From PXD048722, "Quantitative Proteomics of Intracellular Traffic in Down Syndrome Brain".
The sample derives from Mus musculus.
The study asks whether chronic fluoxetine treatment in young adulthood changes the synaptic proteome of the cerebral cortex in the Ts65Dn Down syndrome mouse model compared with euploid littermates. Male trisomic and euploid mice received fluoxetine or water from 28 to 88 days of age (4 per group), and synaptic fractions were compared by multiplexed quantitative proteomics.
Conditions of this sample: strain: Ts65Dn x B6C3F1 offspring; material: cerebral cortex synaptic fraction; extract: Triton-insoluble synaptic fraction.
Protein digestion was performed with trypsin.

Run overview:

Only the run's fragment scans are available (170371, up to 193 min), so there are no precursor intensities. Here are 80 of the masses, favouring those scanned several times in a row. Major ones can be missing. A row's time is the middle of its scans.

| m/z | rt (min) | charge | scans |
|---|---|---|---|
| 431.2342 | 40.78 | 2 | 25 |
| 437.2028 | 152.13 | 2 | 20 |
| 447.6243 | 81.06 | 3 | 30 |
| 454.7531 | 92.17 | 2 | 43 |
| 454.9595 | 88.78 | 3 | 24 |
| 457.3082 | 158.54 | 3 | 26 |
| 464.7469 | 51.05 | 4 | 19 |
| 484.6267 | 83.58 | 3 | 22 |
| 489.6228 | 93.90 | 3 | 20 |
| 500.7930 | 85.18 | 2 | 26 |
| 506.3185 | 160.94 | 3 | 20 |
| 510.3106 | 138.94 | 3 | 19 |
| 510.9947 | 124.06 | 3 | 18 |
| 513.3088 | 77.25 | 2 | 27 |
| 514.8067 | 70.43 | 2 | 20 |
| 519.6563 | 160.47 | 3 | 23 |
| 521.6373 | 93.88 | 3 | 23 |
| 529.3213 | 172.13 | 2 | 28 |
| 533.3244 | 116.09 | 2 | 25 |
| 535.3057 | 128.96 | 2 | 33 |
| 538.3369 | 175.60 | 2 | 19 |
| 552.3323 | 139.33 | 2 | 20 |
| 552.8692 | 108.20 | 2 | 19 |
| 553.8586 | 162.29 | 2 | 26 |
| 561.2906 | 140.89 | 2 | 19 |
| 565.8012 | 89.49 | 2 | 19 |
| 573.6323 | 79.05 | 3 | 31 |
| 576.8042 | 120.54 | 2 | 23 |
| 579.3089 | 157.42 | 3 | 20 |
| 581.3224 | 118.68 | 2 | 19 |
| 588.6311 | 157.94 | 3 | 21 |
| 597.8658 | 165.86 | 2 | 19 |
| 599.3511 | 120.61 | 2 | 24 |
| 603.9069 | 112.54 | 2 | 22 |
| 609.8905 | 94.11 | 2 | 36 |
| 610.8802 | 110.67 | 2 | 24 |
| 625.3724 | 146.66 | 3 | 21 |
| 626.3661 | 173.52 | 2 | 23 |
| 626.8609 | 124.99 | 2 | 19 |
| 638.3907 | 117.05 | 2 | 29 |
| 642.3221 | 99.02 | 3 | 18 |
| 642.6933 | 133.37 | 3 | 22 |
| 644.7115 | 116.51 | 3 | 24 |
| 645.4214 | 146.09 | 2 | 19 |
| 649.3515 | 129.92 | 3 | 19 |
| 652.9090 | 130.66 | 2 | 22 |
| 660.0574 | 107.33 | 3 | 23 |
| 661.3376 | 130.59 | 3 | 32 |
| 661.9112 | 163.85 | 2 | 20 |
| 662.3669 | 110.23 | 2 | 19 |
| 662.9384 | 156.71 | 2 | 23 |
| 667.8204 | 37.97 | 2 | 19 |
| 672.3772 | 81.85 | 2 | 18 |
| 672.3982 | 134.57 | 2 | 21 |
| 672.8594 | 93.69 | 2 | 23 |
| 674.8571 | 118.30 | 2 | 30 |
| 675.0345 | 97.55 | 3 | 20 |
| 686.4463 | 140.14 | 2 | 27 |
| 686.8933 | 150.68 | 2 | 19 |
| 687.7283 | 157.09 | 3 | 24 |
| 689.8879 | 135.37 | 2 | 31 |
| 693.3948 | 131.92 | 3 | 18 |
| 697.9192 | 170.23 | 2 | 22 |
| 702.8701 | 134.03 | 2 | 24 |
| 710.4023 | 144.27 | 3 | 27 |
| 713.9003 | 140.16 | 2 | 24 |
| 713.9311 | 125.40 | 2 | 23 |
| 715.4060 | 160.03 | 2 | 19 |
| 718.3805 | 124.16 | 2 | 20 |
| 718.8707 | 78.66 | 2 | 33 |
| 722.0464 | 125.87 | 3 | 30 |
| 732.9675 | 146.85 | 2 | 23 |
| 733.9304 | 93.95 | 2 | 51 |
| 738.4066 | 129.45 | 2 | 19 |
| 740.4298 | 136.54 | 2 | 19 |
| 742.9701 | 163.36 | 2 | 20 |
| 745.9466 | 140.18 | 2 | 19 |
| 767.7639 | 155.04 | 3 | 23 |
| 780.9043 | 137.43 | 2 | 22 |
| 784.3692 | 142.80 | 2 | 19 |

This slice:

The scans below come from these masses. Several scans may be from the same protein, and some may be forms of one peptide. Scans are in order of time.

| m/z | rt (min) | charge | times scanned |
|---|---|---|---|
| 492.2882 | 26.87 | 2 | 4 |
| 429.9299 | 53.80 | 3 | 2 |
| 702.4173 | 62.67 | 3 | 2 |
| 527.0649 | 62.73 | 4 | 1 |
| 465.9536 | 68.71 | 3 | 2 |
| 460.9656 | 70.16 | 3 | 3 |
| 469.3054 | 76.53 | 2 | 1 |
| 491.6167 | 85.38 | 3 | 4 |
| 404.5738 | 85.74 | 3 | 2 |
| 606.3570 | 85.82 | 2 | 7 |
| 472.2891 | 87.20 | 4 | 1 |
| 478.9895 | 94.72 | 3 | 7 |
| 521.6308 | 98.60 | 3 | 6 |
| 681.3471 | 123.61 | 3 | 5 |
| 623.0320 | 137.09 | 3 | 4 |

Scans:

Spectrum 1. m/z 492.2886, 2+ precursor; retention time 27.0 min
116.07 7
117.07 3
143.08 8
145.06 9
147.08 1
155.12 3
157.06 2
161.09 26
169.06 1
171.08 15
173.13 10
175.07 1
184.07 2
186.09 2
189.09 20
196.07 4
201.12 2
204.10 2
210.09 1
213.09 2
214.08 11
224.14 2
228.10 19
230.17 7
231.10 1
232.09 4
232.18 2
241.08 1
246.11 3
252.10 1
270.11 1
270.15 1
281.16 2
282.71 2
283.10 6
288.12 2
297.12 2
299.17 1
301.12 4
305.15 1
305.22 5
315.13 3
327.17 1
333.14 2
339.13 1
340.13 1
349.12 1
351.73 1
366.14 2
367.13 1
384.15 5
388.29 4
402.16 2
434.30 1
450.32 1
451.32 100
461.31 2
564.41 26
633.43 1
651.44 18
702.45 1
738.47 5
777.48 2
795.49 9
Candidate: TSGSSIK(+304.21)
Confidence in the match: 0.98
Source protein: ATP synthase F(1) complex subunit epsilon, mitochondrial (Atp5f1e, P56382)
Peak labels: 117.07 = internal-SG-CO; 145.06 = internal-SG; 147.08 = internal-SS-CO; 157.06 = internal-SS-H2O; 161.09 = a2; 171.08 = b2-H2O; 173.13 = internal-SI-CO; 175.07 = internal-SS; 189.09 = b2; 201.12 = internal-SI; 214.08 = internal-SGS-H2O; 228.10 = b3-H2O; 232.09 = internal-SGS; 246.11 = b3; 305.15 = a4; 305.22 = cleaved tag; 315.13 = b4-H2O; 333.14 = b4; 402.16 = b5-H2O; 434.30 = y1-NH3; 451.32 = y1; 564.41 = y2; 633.43 = y3-H2O; 651.44 = y3; 738.47 = y4; 777.48 = y5-H2O; 795.49 = y5

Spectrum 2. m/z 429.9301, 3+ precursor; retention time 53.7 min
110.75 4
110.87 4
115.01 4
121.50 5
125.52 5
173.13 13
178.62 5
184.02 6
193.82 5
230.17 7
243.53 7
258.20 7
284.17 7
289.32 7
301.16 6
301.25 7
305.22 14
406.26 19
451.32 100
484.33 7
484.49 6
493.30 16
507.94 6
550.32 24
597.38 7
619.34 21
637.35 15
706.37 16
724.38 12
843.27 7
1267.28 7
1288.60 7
Compared with scan 1, the neutral mass is about 304.21 Da heavier. The peaks in common include scan 1's y1. Shifted by that mass: scan 1's b2 to 493.30, b3 to 550.32, b4 to 637.35.
Candidate: (+304.21)-TSGSSIK(+304.21)
Confidence in the match: 0.99
Source protein: ATP synthase F(1) complex subunit epsilon, mitochondrial (Atp5f1e, P56382)
Peak labels: 305.22 = cleaved tag; 406.26 = b1; 451.32 = y1; 493.30 = b2; 550.32 = b3; 619.34 = b4-H2O; 637.35 = b4; 706.37 = b5-H2O; 724.38 = b5

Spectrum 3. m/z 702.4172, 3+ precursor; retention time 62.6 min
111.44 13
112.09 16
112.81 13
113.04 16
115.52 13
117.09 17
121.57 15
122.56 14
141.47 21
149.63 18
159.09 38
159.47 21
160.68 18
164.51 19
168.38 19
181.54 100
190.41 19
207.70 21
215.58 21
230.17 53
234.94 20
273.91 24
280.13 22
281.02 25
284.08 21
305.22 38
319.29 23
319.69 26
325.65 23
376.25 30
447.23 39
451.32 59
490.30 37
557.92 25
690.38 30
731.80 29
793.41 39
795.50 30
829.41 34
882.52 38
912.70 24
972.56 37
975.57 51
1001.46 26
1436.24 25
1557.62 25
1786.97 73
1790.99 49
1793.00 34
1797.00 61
Candidate: (+304.21)-ANAEK(+304.21)TSGSSIK(+304.21)
Confidence in the match: 0.90
Source protein: ATP synthase F(1) complex subunit epsilon, mitochondrial (Atp5f1e, P56382)
Peak labels: 305.22 = cleaved tag; 376.25 = b1; 451.32 = y1; 490.30 = b2; 690.38 = b4; 795.50 = y5; 882.52 = y6

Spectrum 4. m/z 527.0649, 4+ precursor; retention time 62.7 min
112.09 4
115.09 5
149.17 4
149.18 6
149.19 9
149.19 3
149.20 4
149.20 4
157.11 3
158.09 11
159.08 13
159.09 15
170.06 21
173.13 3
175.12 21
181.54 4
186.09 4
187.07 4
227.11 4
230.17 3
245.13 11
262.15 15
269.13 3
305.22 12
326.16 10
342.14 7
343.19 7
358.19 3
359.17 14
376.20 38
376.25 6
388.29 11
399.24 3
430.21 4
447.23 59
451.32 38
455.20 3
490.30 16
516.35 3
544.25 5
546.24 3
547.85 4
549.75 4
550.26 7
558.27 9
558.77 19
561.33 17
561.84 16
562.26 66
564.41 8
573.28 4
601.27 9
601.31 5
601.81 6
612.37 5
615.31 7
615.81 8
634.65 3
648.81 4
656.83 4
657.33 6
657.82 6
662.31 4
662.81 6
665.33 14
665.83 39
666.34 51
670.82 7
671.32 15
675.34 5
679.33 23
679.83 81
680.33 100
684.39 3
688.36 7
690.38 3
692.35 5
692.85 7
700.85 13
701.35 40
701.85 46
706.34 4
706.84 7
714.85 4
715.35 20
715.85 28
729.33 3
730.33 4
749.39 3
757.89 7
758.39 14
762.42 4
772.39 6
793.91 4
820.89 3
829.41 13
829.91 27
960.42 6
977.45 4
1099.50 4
Same neutral mass as scan 3, in a different charge state and at about the same time. Recurring here: scan 3's b1, b2, b4 and y1.
Candidate: (+304.21)-ANAEK(+304.21)TSGSSIK(+304.21)
Confidence in the match: 0.90
Source protein: ATP synthase F(1) complex subunit epsilon, mitochondrial (Atp5f1e, P56382)
Peak labels: 305.22 = cleaved tag; 376.25 = b1; 451.32 = y1; 490.30 = b2; 561.33 = b3; 561.84 = b5²⁺; 564.41 = y2; 612.37 = b6²⁺; 684.39 = b8²⁺; 690.38 = b4; 762.42 = b10-H2O²⁺

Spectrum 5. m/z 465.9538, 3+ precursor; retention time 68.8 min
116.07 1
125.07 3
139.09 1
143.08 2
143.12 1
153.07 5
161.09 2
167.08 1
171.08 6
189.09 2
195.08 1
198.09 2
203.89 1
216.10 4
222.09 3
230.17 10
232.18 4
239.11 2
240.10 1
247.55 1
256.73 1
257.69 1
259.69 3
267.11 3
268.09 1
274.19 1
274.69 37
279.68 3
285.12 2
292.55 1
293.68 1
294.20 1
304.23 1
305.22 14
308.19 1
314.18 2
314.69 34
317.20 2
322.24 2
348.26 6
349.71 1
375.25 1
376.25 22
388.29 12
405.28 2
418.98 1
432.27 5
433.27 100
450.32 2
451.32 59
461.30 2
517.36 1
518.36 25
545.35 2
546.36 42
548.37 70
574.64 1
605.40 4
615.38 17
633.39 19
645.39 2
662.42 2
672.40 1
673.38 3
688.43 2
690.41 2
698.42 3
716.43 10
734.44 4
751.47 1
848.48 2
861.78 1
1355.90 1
Candidate: (+304.21)-AGISTNPK(+304.21)
Confidence in the match: 0.99
Source protein: Thioredoxin reductase 2, mitochondrial (Txnrd2, Q9JLT4)
Peak labels: 161.09 = internal-ST-CO; 171.08 = internal-ST-H2O; 189.09 = internal-ST; 198.09 = internal-TN-H2O; 216.10 = internal-TN; 274.69 = y2²⁺; 305.22 = cleaved tag; 348.26 = a1; 376.25 = b1; 405.28 = a2; 433.27 = b2; 451.32 = y1; 518.36 = a3; 546.36 = b3; 548.37 = y2; 605.40 = a4; 615.38 = b4-H2O; 633.39 = b4; 645.39 = y3-NH3; 662.42 = y3; 716.43 = b5-H2O; 734.44 = b5; 848.48 = b6

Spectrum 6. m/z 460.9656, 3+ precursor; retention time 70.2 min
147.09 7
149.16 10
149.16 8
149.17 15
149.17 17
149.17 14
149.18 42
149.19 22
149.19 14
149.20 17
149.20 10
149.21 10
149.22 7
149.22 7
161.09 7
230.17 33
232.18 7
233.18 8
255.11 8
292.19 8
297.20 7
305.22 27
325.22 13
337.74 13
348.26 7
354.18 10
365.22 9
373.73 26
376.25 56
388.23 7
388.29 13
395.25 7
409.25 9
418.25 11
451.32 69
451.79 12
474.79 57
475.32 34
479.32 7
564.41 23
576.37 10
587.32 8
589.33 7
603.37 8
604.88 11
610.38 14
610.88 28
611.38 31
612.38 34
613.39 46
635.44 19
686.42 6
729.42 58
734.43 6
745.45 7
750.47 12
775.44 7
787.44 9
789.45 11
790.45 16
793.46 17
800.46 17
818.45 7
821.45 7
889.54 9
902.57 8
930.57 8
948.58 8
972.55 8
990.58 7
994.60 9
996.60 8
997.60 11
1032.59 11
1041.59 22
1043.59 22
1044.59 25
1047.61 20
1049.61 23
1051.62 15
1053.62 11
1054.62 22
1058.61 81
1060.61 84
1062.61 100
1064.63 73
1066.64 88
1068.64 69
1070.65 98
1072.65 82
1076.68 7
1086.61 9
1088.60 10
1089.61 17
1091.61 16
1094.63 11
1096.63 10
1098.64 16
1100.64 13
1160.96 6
Candidate: (+304.21)-AVRDALK(+304.21)
Confidence in the match: 0.99
Source protein: ATP synthase F(1) complex subunit epsilon, mitochondrial (Atp5f1e, P56382)
Peak labels: 305.22 = cleaved tag; 348.26 = a1; 365.22 = b4-NH3²⁺; 373.73 = b4²⁺; 376.25 = b1; 409.25 = b5²⁺; 451.32 = y1; 475.32 = b2; 564.41 = y2; 635.44 = y3; 729.42 = b4-NH3; 750.47 = y4; 800.46 = b5-NH3; 889.54 = y5-NH3; 902.57 = a6; 930.57 = b6

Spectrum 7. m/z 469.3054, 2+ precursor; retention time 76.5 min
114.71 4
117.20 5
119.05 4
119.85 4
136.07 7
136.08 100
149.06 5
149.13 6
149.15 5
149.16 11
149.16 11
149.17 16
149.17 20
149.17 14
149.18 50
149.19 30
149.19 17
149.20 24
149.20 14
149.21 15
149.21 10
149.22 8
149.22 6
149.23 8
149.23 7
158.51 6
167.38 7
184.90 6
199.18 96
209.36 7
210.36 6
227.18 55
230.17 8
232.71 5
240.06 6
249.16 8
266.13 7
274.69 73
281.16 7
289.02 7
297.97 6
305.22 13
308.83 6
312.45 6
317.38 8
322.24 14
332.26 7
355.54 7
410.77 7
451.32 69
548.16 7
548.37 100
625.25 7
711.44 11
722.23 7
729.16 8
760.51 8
Candidate: not identified

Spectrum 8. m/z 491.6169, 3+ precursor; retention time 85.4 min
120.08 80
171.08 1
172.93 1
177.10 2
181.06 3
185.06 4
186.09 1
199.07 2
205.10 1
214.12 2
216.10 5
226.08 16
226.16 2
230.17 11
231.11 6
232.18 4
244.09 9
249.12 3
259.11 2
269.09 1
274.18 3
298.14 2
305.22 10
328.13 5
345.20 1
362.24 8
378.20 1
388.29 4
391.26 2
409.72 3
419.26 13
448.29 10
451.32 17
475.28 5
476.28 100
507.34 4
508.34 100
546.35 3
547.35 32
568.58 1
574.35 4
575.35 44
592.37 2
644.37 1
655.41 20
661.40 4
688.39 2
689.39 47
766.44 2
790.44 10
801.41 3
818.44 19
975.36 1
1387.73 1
Candidate: (+304.21)-GGGVNEFGK(+304.21)
Confidence in the match: 0.99
Source protein: Disintegrin and metalloproteinase domain-containing protein 22 (Adam22, Q9R1V6)
Peak labels: 120.08 = Imm-F; 177.10 = internal-FG-CO; 205.10 = internal-FG; 214.12 = internal-VN; 216.10 = internal-NE-CO; 226.08 = internal-NE-H2O; 226.16 = y1²⁺; 244.09 = internal-NE; 305.22 = cleaved tag; 362.24 = b1; 391.26 = a2; 419.26 = b2; 448.29 = a3; 451.32 = y1; 476.28 = b3; 508.34 = y2; 547.35 = a4; 575.35 = b4; 655.41 = y3; 661.40 = a5; 689.39 = b5; 766.44 = y4-H2O; 790.44 = a6; 801.41 = b6-NH3; 818.44 = b6

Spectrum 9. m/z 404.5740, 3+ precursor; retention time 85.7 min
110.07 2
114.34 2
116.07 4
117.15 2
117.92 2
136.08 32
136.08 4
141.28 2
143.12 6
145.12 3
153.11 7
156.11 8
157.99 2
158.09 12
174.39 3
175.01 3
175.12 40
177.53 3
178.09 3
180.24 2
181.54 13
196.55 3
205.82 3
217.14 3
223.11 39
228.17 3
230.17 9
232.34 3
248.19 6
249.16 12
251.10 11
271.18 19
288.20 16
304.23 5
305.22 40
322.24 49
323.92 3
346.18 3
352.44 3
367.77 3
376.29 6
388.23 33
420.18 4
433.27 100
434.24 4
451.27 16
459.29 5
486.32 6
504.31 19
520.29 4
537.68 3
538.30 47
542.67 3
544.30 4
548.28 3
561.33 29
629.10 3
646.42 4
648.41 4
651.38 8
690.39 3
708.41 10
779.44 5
Candidate: (+304.21)-QAGLSYIR
Confidence in the match: 0.99
Source protein: ATP synthase F(1) complex subunit epsilon, mitochondrial (Atp5f1e, P56382)
Peak labels: 136.08 = Imm-Y; 158.09 = y1-NH3; 175.12 = y1; 223.11 = internal-SY-CO; 251.10 = internal-SY; 271.18 = y2-NH3; 288.20 = y2; 305.22 = cleaved tag; 433.27 = b1; 434.24 = y3-NH3; 451.27 = y3; 504.31 = b2; 520.29 = y4-H2O; 538.30 = y4; 544.30 = b3-NH3; 561.33 = b3; 651.38 = y5; 690.39 = y6-H2O; 708.41 = y6; 779.44 = y7

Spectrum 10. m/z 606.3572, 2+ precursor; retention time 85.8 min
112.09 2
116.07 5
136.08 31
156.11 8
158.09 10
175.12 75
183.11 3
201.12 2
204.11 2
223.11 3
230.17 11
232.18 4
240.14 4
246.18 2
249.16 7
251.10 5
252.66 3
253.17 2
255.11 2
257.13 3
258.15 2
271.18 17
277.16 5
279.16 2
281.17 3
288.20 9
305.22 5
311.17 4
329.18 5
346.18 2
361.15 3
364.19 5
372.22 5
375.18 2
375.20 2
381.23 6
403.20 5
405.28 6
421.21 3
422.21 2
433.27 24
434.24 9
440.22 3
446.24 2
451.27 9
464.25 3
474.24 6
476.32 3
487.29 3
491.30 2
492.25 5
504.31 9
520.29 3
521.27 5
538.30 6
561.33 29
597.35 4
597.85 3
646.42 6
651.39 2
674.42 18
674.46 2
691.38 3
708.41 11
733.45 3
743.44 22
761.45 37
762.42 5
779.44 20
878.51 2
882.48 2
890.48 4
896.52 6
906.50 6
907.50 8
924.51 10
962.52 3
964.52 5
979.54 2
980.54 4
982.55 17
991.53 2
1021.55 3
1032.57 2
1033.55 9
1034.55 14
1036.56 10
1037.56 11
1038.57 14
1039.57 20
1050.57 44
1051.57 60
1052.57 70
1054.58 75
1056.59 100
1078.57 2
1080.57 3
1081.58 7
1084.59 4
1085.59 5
Same neutral mass as scan 9, in a different charge state and at about the same time. Shared peaks include scan 9's b3, y1, y2, y3, y4, y5, y6 and y7.
Candidate: (+304.21)-QAGLSYIR
Confidence in the match: 0.99
Source protein: ATP synthase F(1) complex subunit epsilon, mitochondrial (Atp5f1e, P56382)
Peak labels: 112.09 = Imm-R-NH3; 136.08 = Imm-Y; 158.09 = y1-NH3; 175.12 = y1; 240.14 = internal-GLS-H2O; 258.15 = internal-GLS; 271.18 = y2-NH3; 288.20 = y2; 305.22 = cleaved tag; 329.18 = internal-AGLS; 346.18 = internal-LSY-H2O; 364.19 = internal-LSY; 405.28 = a1; 421.21 = internal-GLSY; 433.27 = b1; 434.24 = y3-NH3; 451.27 = y3; 476.32 = a2; 487.29 = b2-NH3; 504.31 = b2; 520.29 = y4-H2O; 521.27 = y4-NH3; 538.30 = y4; 561.33 = b3; 597.35 = prec-H2O²⁺; 597.85 = prec-NH3²⁺; 646.42 = a4; 651.39 = y5; 674.42 = b4; 691.38 = y6-NH3; 708.41 = y6; 733.45 = a5; 743.44 = b5-H2O; 761.45 = b5; 762.42 = y7-NH3; 779.44 = y7; 896.52 = a6; 906.50 = b6-H2O; 924.51 = b6

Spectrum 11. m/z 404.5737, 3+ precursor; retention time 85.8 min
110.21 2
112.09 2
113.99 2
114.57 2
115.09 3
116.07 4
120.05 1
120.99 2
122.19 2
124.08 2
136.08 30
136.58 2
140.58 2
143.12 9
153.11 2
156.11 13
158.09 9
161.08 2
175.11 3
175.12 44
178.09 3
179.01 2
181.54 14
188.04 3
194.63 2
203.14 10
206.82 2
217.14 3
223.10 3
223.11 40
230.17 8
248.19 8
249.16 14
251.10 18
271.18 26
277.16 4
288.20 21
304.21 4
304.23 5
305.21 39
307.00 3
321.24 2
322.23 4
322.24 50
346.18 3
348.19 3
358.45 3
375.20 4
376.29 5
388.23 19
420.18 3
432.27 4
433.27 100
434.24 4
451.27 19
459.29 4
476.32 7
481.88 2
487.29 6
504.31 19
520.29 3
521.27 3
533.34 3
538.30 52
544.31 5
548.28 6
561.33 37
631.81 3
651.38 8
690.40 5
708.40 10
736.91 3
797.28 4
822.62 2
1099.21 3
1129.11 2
Same neutral mass as scan 10, in a different charge state and at about the same time. The peaks in common include that scan's b2, b3, y1, y2, y3, y4, y5 and y6.
Candidate: (+304.21)-QAGLSYIR
Confidence in the match: 0.99
Source protein: ATP synthase F(1) complex subunit epsilon, mitochondrial (Atp5f1e, P56382)
Peak labels: 112.09 = Imm-R-NH3; 136.08 = Imm-Y; 158.09 = y1-NH3; 175.12 = y1; 223.11 = internal-SY-CO; 249.16 = internal-YI-CO; 251.10 = internal-SY; 271.18 = y2-NH3; 277.16 = internal-YI; 288.20 = y2; 305.21 = cleaved tag; 433.27 = b1; 434.24 = y3-NH3; 451.27 = y3; 476.32 = a2; 487.29 = b2-NH3; 504.31 = b2; 520.29 = y4-H2O; 521.27 = y4-NH3; 533.34 = a3; 538.30 = y4; 544.31 = b3-NH3; 561.33 = b3; 651.38 = y5; 690.40 = y6-H2O; 708.40 = y6

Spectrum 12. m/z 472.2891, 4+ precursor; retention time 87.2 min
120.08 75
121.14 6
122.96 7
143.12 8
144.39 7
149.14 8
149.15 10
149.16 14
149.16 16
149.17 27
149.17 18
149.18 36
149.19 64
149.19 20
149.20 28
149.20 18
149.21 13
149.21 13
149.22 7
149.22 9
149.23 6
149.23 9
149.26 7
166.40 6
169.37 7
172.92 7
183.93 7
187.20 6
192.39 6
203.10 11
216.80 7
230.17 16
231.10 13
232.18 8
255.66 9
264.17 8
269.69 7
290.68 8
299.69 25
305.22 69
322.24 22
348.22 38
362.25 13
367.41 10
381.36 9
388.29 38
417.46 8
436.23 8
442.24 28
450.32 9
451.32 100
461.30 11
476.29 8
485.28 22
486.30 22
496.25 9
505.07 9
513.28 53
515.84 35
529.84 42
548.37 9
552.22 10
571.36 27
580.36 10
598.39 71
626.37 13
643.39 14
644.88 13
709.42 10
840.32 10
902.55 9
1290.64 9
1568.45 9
Candidate: AVRDALK(+304.21)TEFK(+304.21)
Confidence in the match: 0.99
Source protein: ATP synthase F(1) complex subunit epsilon, mitochondrial (Atp5f1e, P56382)
Peak labels: 120.08 = Imm-F; 143.12 = a2; 305.22 = cleaved tag; 442.24 = b4; 451.32 = y1; 485.28 = a5; 496.25 = b5-NH3; 513.28 = b5; 529.84 = b7²⁺; 571.36 = b8-H2O²⁺; 580.36 = b8²⁺; 598.39 = y2; 626.37 = b6; 644.88 = b9²⁺; 709.42 = y3-H2O

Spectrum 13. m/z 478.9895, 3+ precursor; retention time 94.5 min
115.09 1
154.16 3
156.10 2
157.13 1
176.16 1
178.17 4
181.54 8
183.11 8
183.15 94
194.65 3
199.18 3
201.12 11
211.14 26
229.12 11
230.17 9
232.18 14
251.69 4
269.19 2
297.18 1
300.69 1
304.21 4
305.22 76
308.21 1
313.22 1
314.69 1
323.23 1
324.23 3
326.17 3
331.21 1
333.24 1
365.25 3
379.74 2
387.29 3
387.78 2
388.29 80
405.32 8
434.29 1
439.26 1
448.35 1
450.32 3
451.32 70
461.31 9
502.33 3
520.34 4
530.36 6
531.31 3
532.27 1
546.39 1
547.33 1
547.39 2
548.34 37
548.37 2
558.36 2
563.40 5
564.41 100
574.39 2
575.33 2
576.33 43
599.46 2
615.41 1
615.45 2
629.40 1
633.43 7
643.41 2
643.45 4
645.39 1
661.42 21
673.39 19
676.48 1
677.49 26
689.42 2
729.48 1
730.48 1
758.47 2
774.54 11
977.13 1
Candidate: (+304.21)-ATALPLLK(+304.21)
Confidence in the match: 0.99
Source protein: RNA 3'-terminal phosphate cyclase-like protein (Rcl1, Q9JJT0)
Peak labels: 305.22 = cleaved tag; 324.23 = internal-LPL; 387.78 = y4²⁺; 434.29 = y1-NH3; 451.32 = y1; 520.34 = a3; 530.36 = y7²⁺; 546.39 = y2-H2O; 548.34 = b3; 564.41 = y2; 633.43 = a4; 643.41 = b4-H2O; 661.42 = b4; 677.49 = y3; 730.48 = a5; 758.47 = b5; 774.54 = y4

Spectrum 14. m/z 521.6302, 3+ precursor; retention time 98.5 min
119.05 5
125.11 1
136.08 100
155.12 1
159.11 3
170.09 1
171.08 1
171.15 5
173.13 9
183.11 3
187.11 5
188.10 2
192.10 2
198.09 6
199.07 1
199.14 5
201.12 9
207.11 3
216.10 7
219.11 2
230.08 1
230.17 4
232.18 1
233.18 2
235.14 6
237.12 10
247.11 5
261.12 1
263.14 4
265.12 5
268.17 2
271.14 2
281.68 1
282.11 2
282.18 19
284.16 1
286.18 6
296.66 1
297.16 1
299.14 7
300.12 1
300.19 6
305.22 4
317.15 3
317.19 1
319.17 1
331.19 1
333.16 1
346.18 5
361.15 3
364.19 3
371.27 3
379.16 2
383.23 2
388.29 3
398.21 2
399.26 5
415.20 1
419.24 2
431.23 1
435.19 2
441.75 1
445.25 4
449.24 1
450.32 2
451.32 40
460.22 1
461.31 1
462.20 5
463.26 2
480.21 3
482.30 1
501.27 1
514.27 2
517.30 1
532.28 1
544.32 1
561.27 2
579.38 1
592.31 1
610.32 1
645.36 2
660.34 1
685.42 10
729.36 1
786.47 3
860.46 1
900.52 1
Candidate: LSVVYTNTYAK(+304.21)
Confidence in the match: 0.99
Source protein: Disintegrin and metalloproteinase domain-containing protein 22 (Adam22, Q9R1V6)
Peak labels: 136.08 = Imm-Y; 159.11 = internal-SV-CO; 171.15 = internal-VV-CO; 173.13 = a2; 183.11 = b2-H2O; 187.11 = internal-SV; 188.10 = internal-TN-CO; 198.09 = internal-TN-H2O; 199.14 = internal-VV; 201.12 = b2; 216.10 = internal-TN; 235.14 = internal-VY-CO; 237.12 = internal-YT-CO; 247.11 = internal-YT-H2O; 263.14 = internal-VY; 265.12 = internal-YT; 268.17 = internal-SVV-H2O; 282.18 = b3-H2O; 286.18 = internal-SVV; 299.14 = internal-TNT-H2O; 300.19 = b3; 305.22 = cleaved tag; 317.15 = internal-TNT; 346.18 = internal-VYT-H2O; 361.15 = internal-YTN-H2O; 364.19 = internal-VYT; 371.27 = a4; 379.16 = internal-YTN; 399.26 = b4; 441.75 = y5-H2O²⁺; 449.24 = internal-SVVY; 451.32 = y1; 463.26 = internal-VVYT; 480.21 = internal-YTNT; 544.32 = b5-H2O; 645.36 = b6-H2O; 685.42 = y3; 786.47 = y4; 860.46 = b8-H2O; 900.52 = y5

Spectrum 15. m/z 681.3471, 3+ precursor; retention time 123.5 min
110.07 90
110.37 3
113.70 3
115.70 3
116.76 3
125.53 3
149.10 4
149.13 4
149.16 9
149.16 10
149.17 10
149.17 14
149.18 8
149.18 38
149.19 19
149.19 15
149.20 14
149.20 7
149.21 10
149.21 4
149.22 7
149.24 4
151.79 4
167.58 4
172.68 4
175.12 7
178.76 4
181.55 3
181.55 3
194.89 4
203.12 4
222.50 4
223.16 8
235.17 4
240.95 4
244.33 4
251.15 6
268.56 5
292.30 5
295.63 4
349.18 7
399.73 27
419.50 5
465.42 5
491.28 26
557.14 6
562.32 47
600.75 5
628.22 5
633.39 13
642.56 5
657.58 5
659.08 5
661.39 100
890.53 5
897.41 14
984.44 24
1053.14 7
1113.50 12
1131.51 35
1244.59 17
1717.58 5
Candidate: (+304.21)-ADAVHLFSGSQFESSR
Confidence in the match: 0.99
Source protein: Disintegrin and metalloproteinase domain-containing protein 22 (Adam22, Q9R1V6)
Peak labels: 110.07 = Imm-H; 175.12 = y1; 223.16 = internal-HL-CO; 251.15 = internal-HL; 349.18 = y3; 399.73 = b5²⁺; 491.28 = b2; 562.32 = b3; 633.39 = a4; 661.39 = b4; 897.41 = y8; 984.44 = y9; 1113.50 = y10-H2O; 1131.51 = y10; 1244.59 = y11

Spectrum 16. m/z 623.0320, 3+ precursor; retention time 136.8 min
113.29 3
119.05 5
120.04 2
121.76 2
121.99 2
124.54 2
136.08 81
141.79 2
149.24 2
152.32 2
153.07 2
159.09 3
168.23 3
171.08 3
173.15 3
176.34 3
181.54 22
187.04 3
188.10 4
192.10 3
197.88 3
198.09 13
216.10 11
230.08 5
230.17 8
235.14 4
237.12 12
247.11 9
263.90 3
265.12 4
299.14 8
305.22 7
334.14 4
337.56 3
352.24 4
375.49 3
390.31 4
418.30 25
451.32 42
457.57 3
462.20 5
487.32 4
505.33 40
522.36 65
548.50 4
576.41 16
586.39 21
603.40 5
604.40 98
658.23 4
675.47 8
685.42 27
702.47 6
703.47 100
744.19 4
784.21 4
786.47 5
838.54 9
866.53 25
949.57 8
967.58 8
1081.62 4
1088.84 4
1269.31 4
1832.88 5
Compared with scan 14, this peptide measures about 304.21 Da heavier. Shared peaks include that scan's y1, y3 and y4. Shifted by that mass: scan 14's b2 to 505.33, b3 to 604.40, b4 to 703.47.
Candidate: (+304.21)-LSVVYTNTYAK(+304.21)
Confidence in the match: 0.99
Source protein: Disintegrin and metalloproteinase domain-containing protein 22 (Adam22, Q9R1V6)
Peak labels: 136.08 = Imm-Y; 188.10 = internal-TN-CO; 198.09 = internal-TN-H2O; 216.10 = internal-TN; 237.12 = internal-YT-CO; 247.11 = internal-YT-H2O; 265.12 = internal-YT; 305.22 = cleaved tag; 390.31 = a1; 418.30 = b1; 451.32 = y1; 487.32 = b2-H2O; 505.33 = b2; 522.36 = y2; 576.41 = a3; 586.39 = b3-H2O; 604.40 = b3; 675.47 = a4; 685.42 = y3; 703.47 = b4; 786.47 = y4; 838.54 = a5; 866.53 = b5; 949.57 = b6-H2O; 967.58 = b6; 1081.62 = b7

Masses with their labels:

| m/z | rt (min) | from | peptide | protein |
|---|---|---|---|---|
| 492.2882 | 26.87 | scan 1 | TSGSSIK(+304.21) | Atp5f1e |
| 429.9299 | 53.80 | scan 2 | (+304.21)-TSGSSIK(+304.21) | Atp5f1e |
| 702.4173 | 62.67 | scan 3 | (+304.21)-ANAEK(+304.21)TSGSSIK(+304.21) | Atp5f1e |
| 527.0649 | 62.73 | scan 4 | (+304.21)-ANAEK(+304.21)TSGSSIK(+304.21) | Atp5f1e |
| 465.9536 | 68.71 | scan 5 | (+304.21)-AGISTNPK(+304.21) | Txnrd2 |
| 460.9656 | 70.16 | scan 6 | (+304.21)-AVRDALK(+304.21) | Atp5f1e |
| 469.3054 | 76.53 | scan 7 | unlabelled | - |
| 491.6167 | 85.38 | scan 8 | (+304.21)-GGGVNEFGK(+304.21) | Adam22 |
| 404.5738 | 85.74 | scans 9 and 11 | (+304.21)-QAGLSYIR | Atp5f1e |
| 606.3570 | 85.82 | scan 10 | (+304.21)-QAGLSYIR | Atp5f1e |
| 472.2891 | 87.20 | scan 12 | AVRDALK(+304.21)TEFK(+304.21) | Atp5f1e |
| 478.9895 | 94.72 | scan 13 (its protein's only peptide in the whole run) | (+304.21)-ATALPLLK(+304.21) | Rcl1 (rests on one peptide) |
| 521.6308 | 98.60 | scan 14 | LSVVYTNTYAK(+304.21) | Adam22 |
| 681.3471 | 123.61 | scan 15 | (+304.21)-ADAVHLFSGSQFESSR | Adam22 |
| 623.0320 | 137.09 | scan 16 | (+304.21)-LSVVYTNTYAK(+304.21) | Adam22 |

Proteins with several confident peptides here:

- Scans 1, 2, 3, 4, 6, 9, 10, 11 and 12: 5 peptides of ATP synthase F(1) complex subunit epsilon, mitochondrial (Atp5f1e, P56382). These scans cover residues 7-14 and 22-44 of its 52 residues.
- Scans 8, 14, 15 and 16: 3 peptides of Disintegrin and metalloproteinase domain-containing protein 22 (Adam22, Q9R1V6). These scans cover residues 255-265, 322-337 and 352-360 of its 904 residues.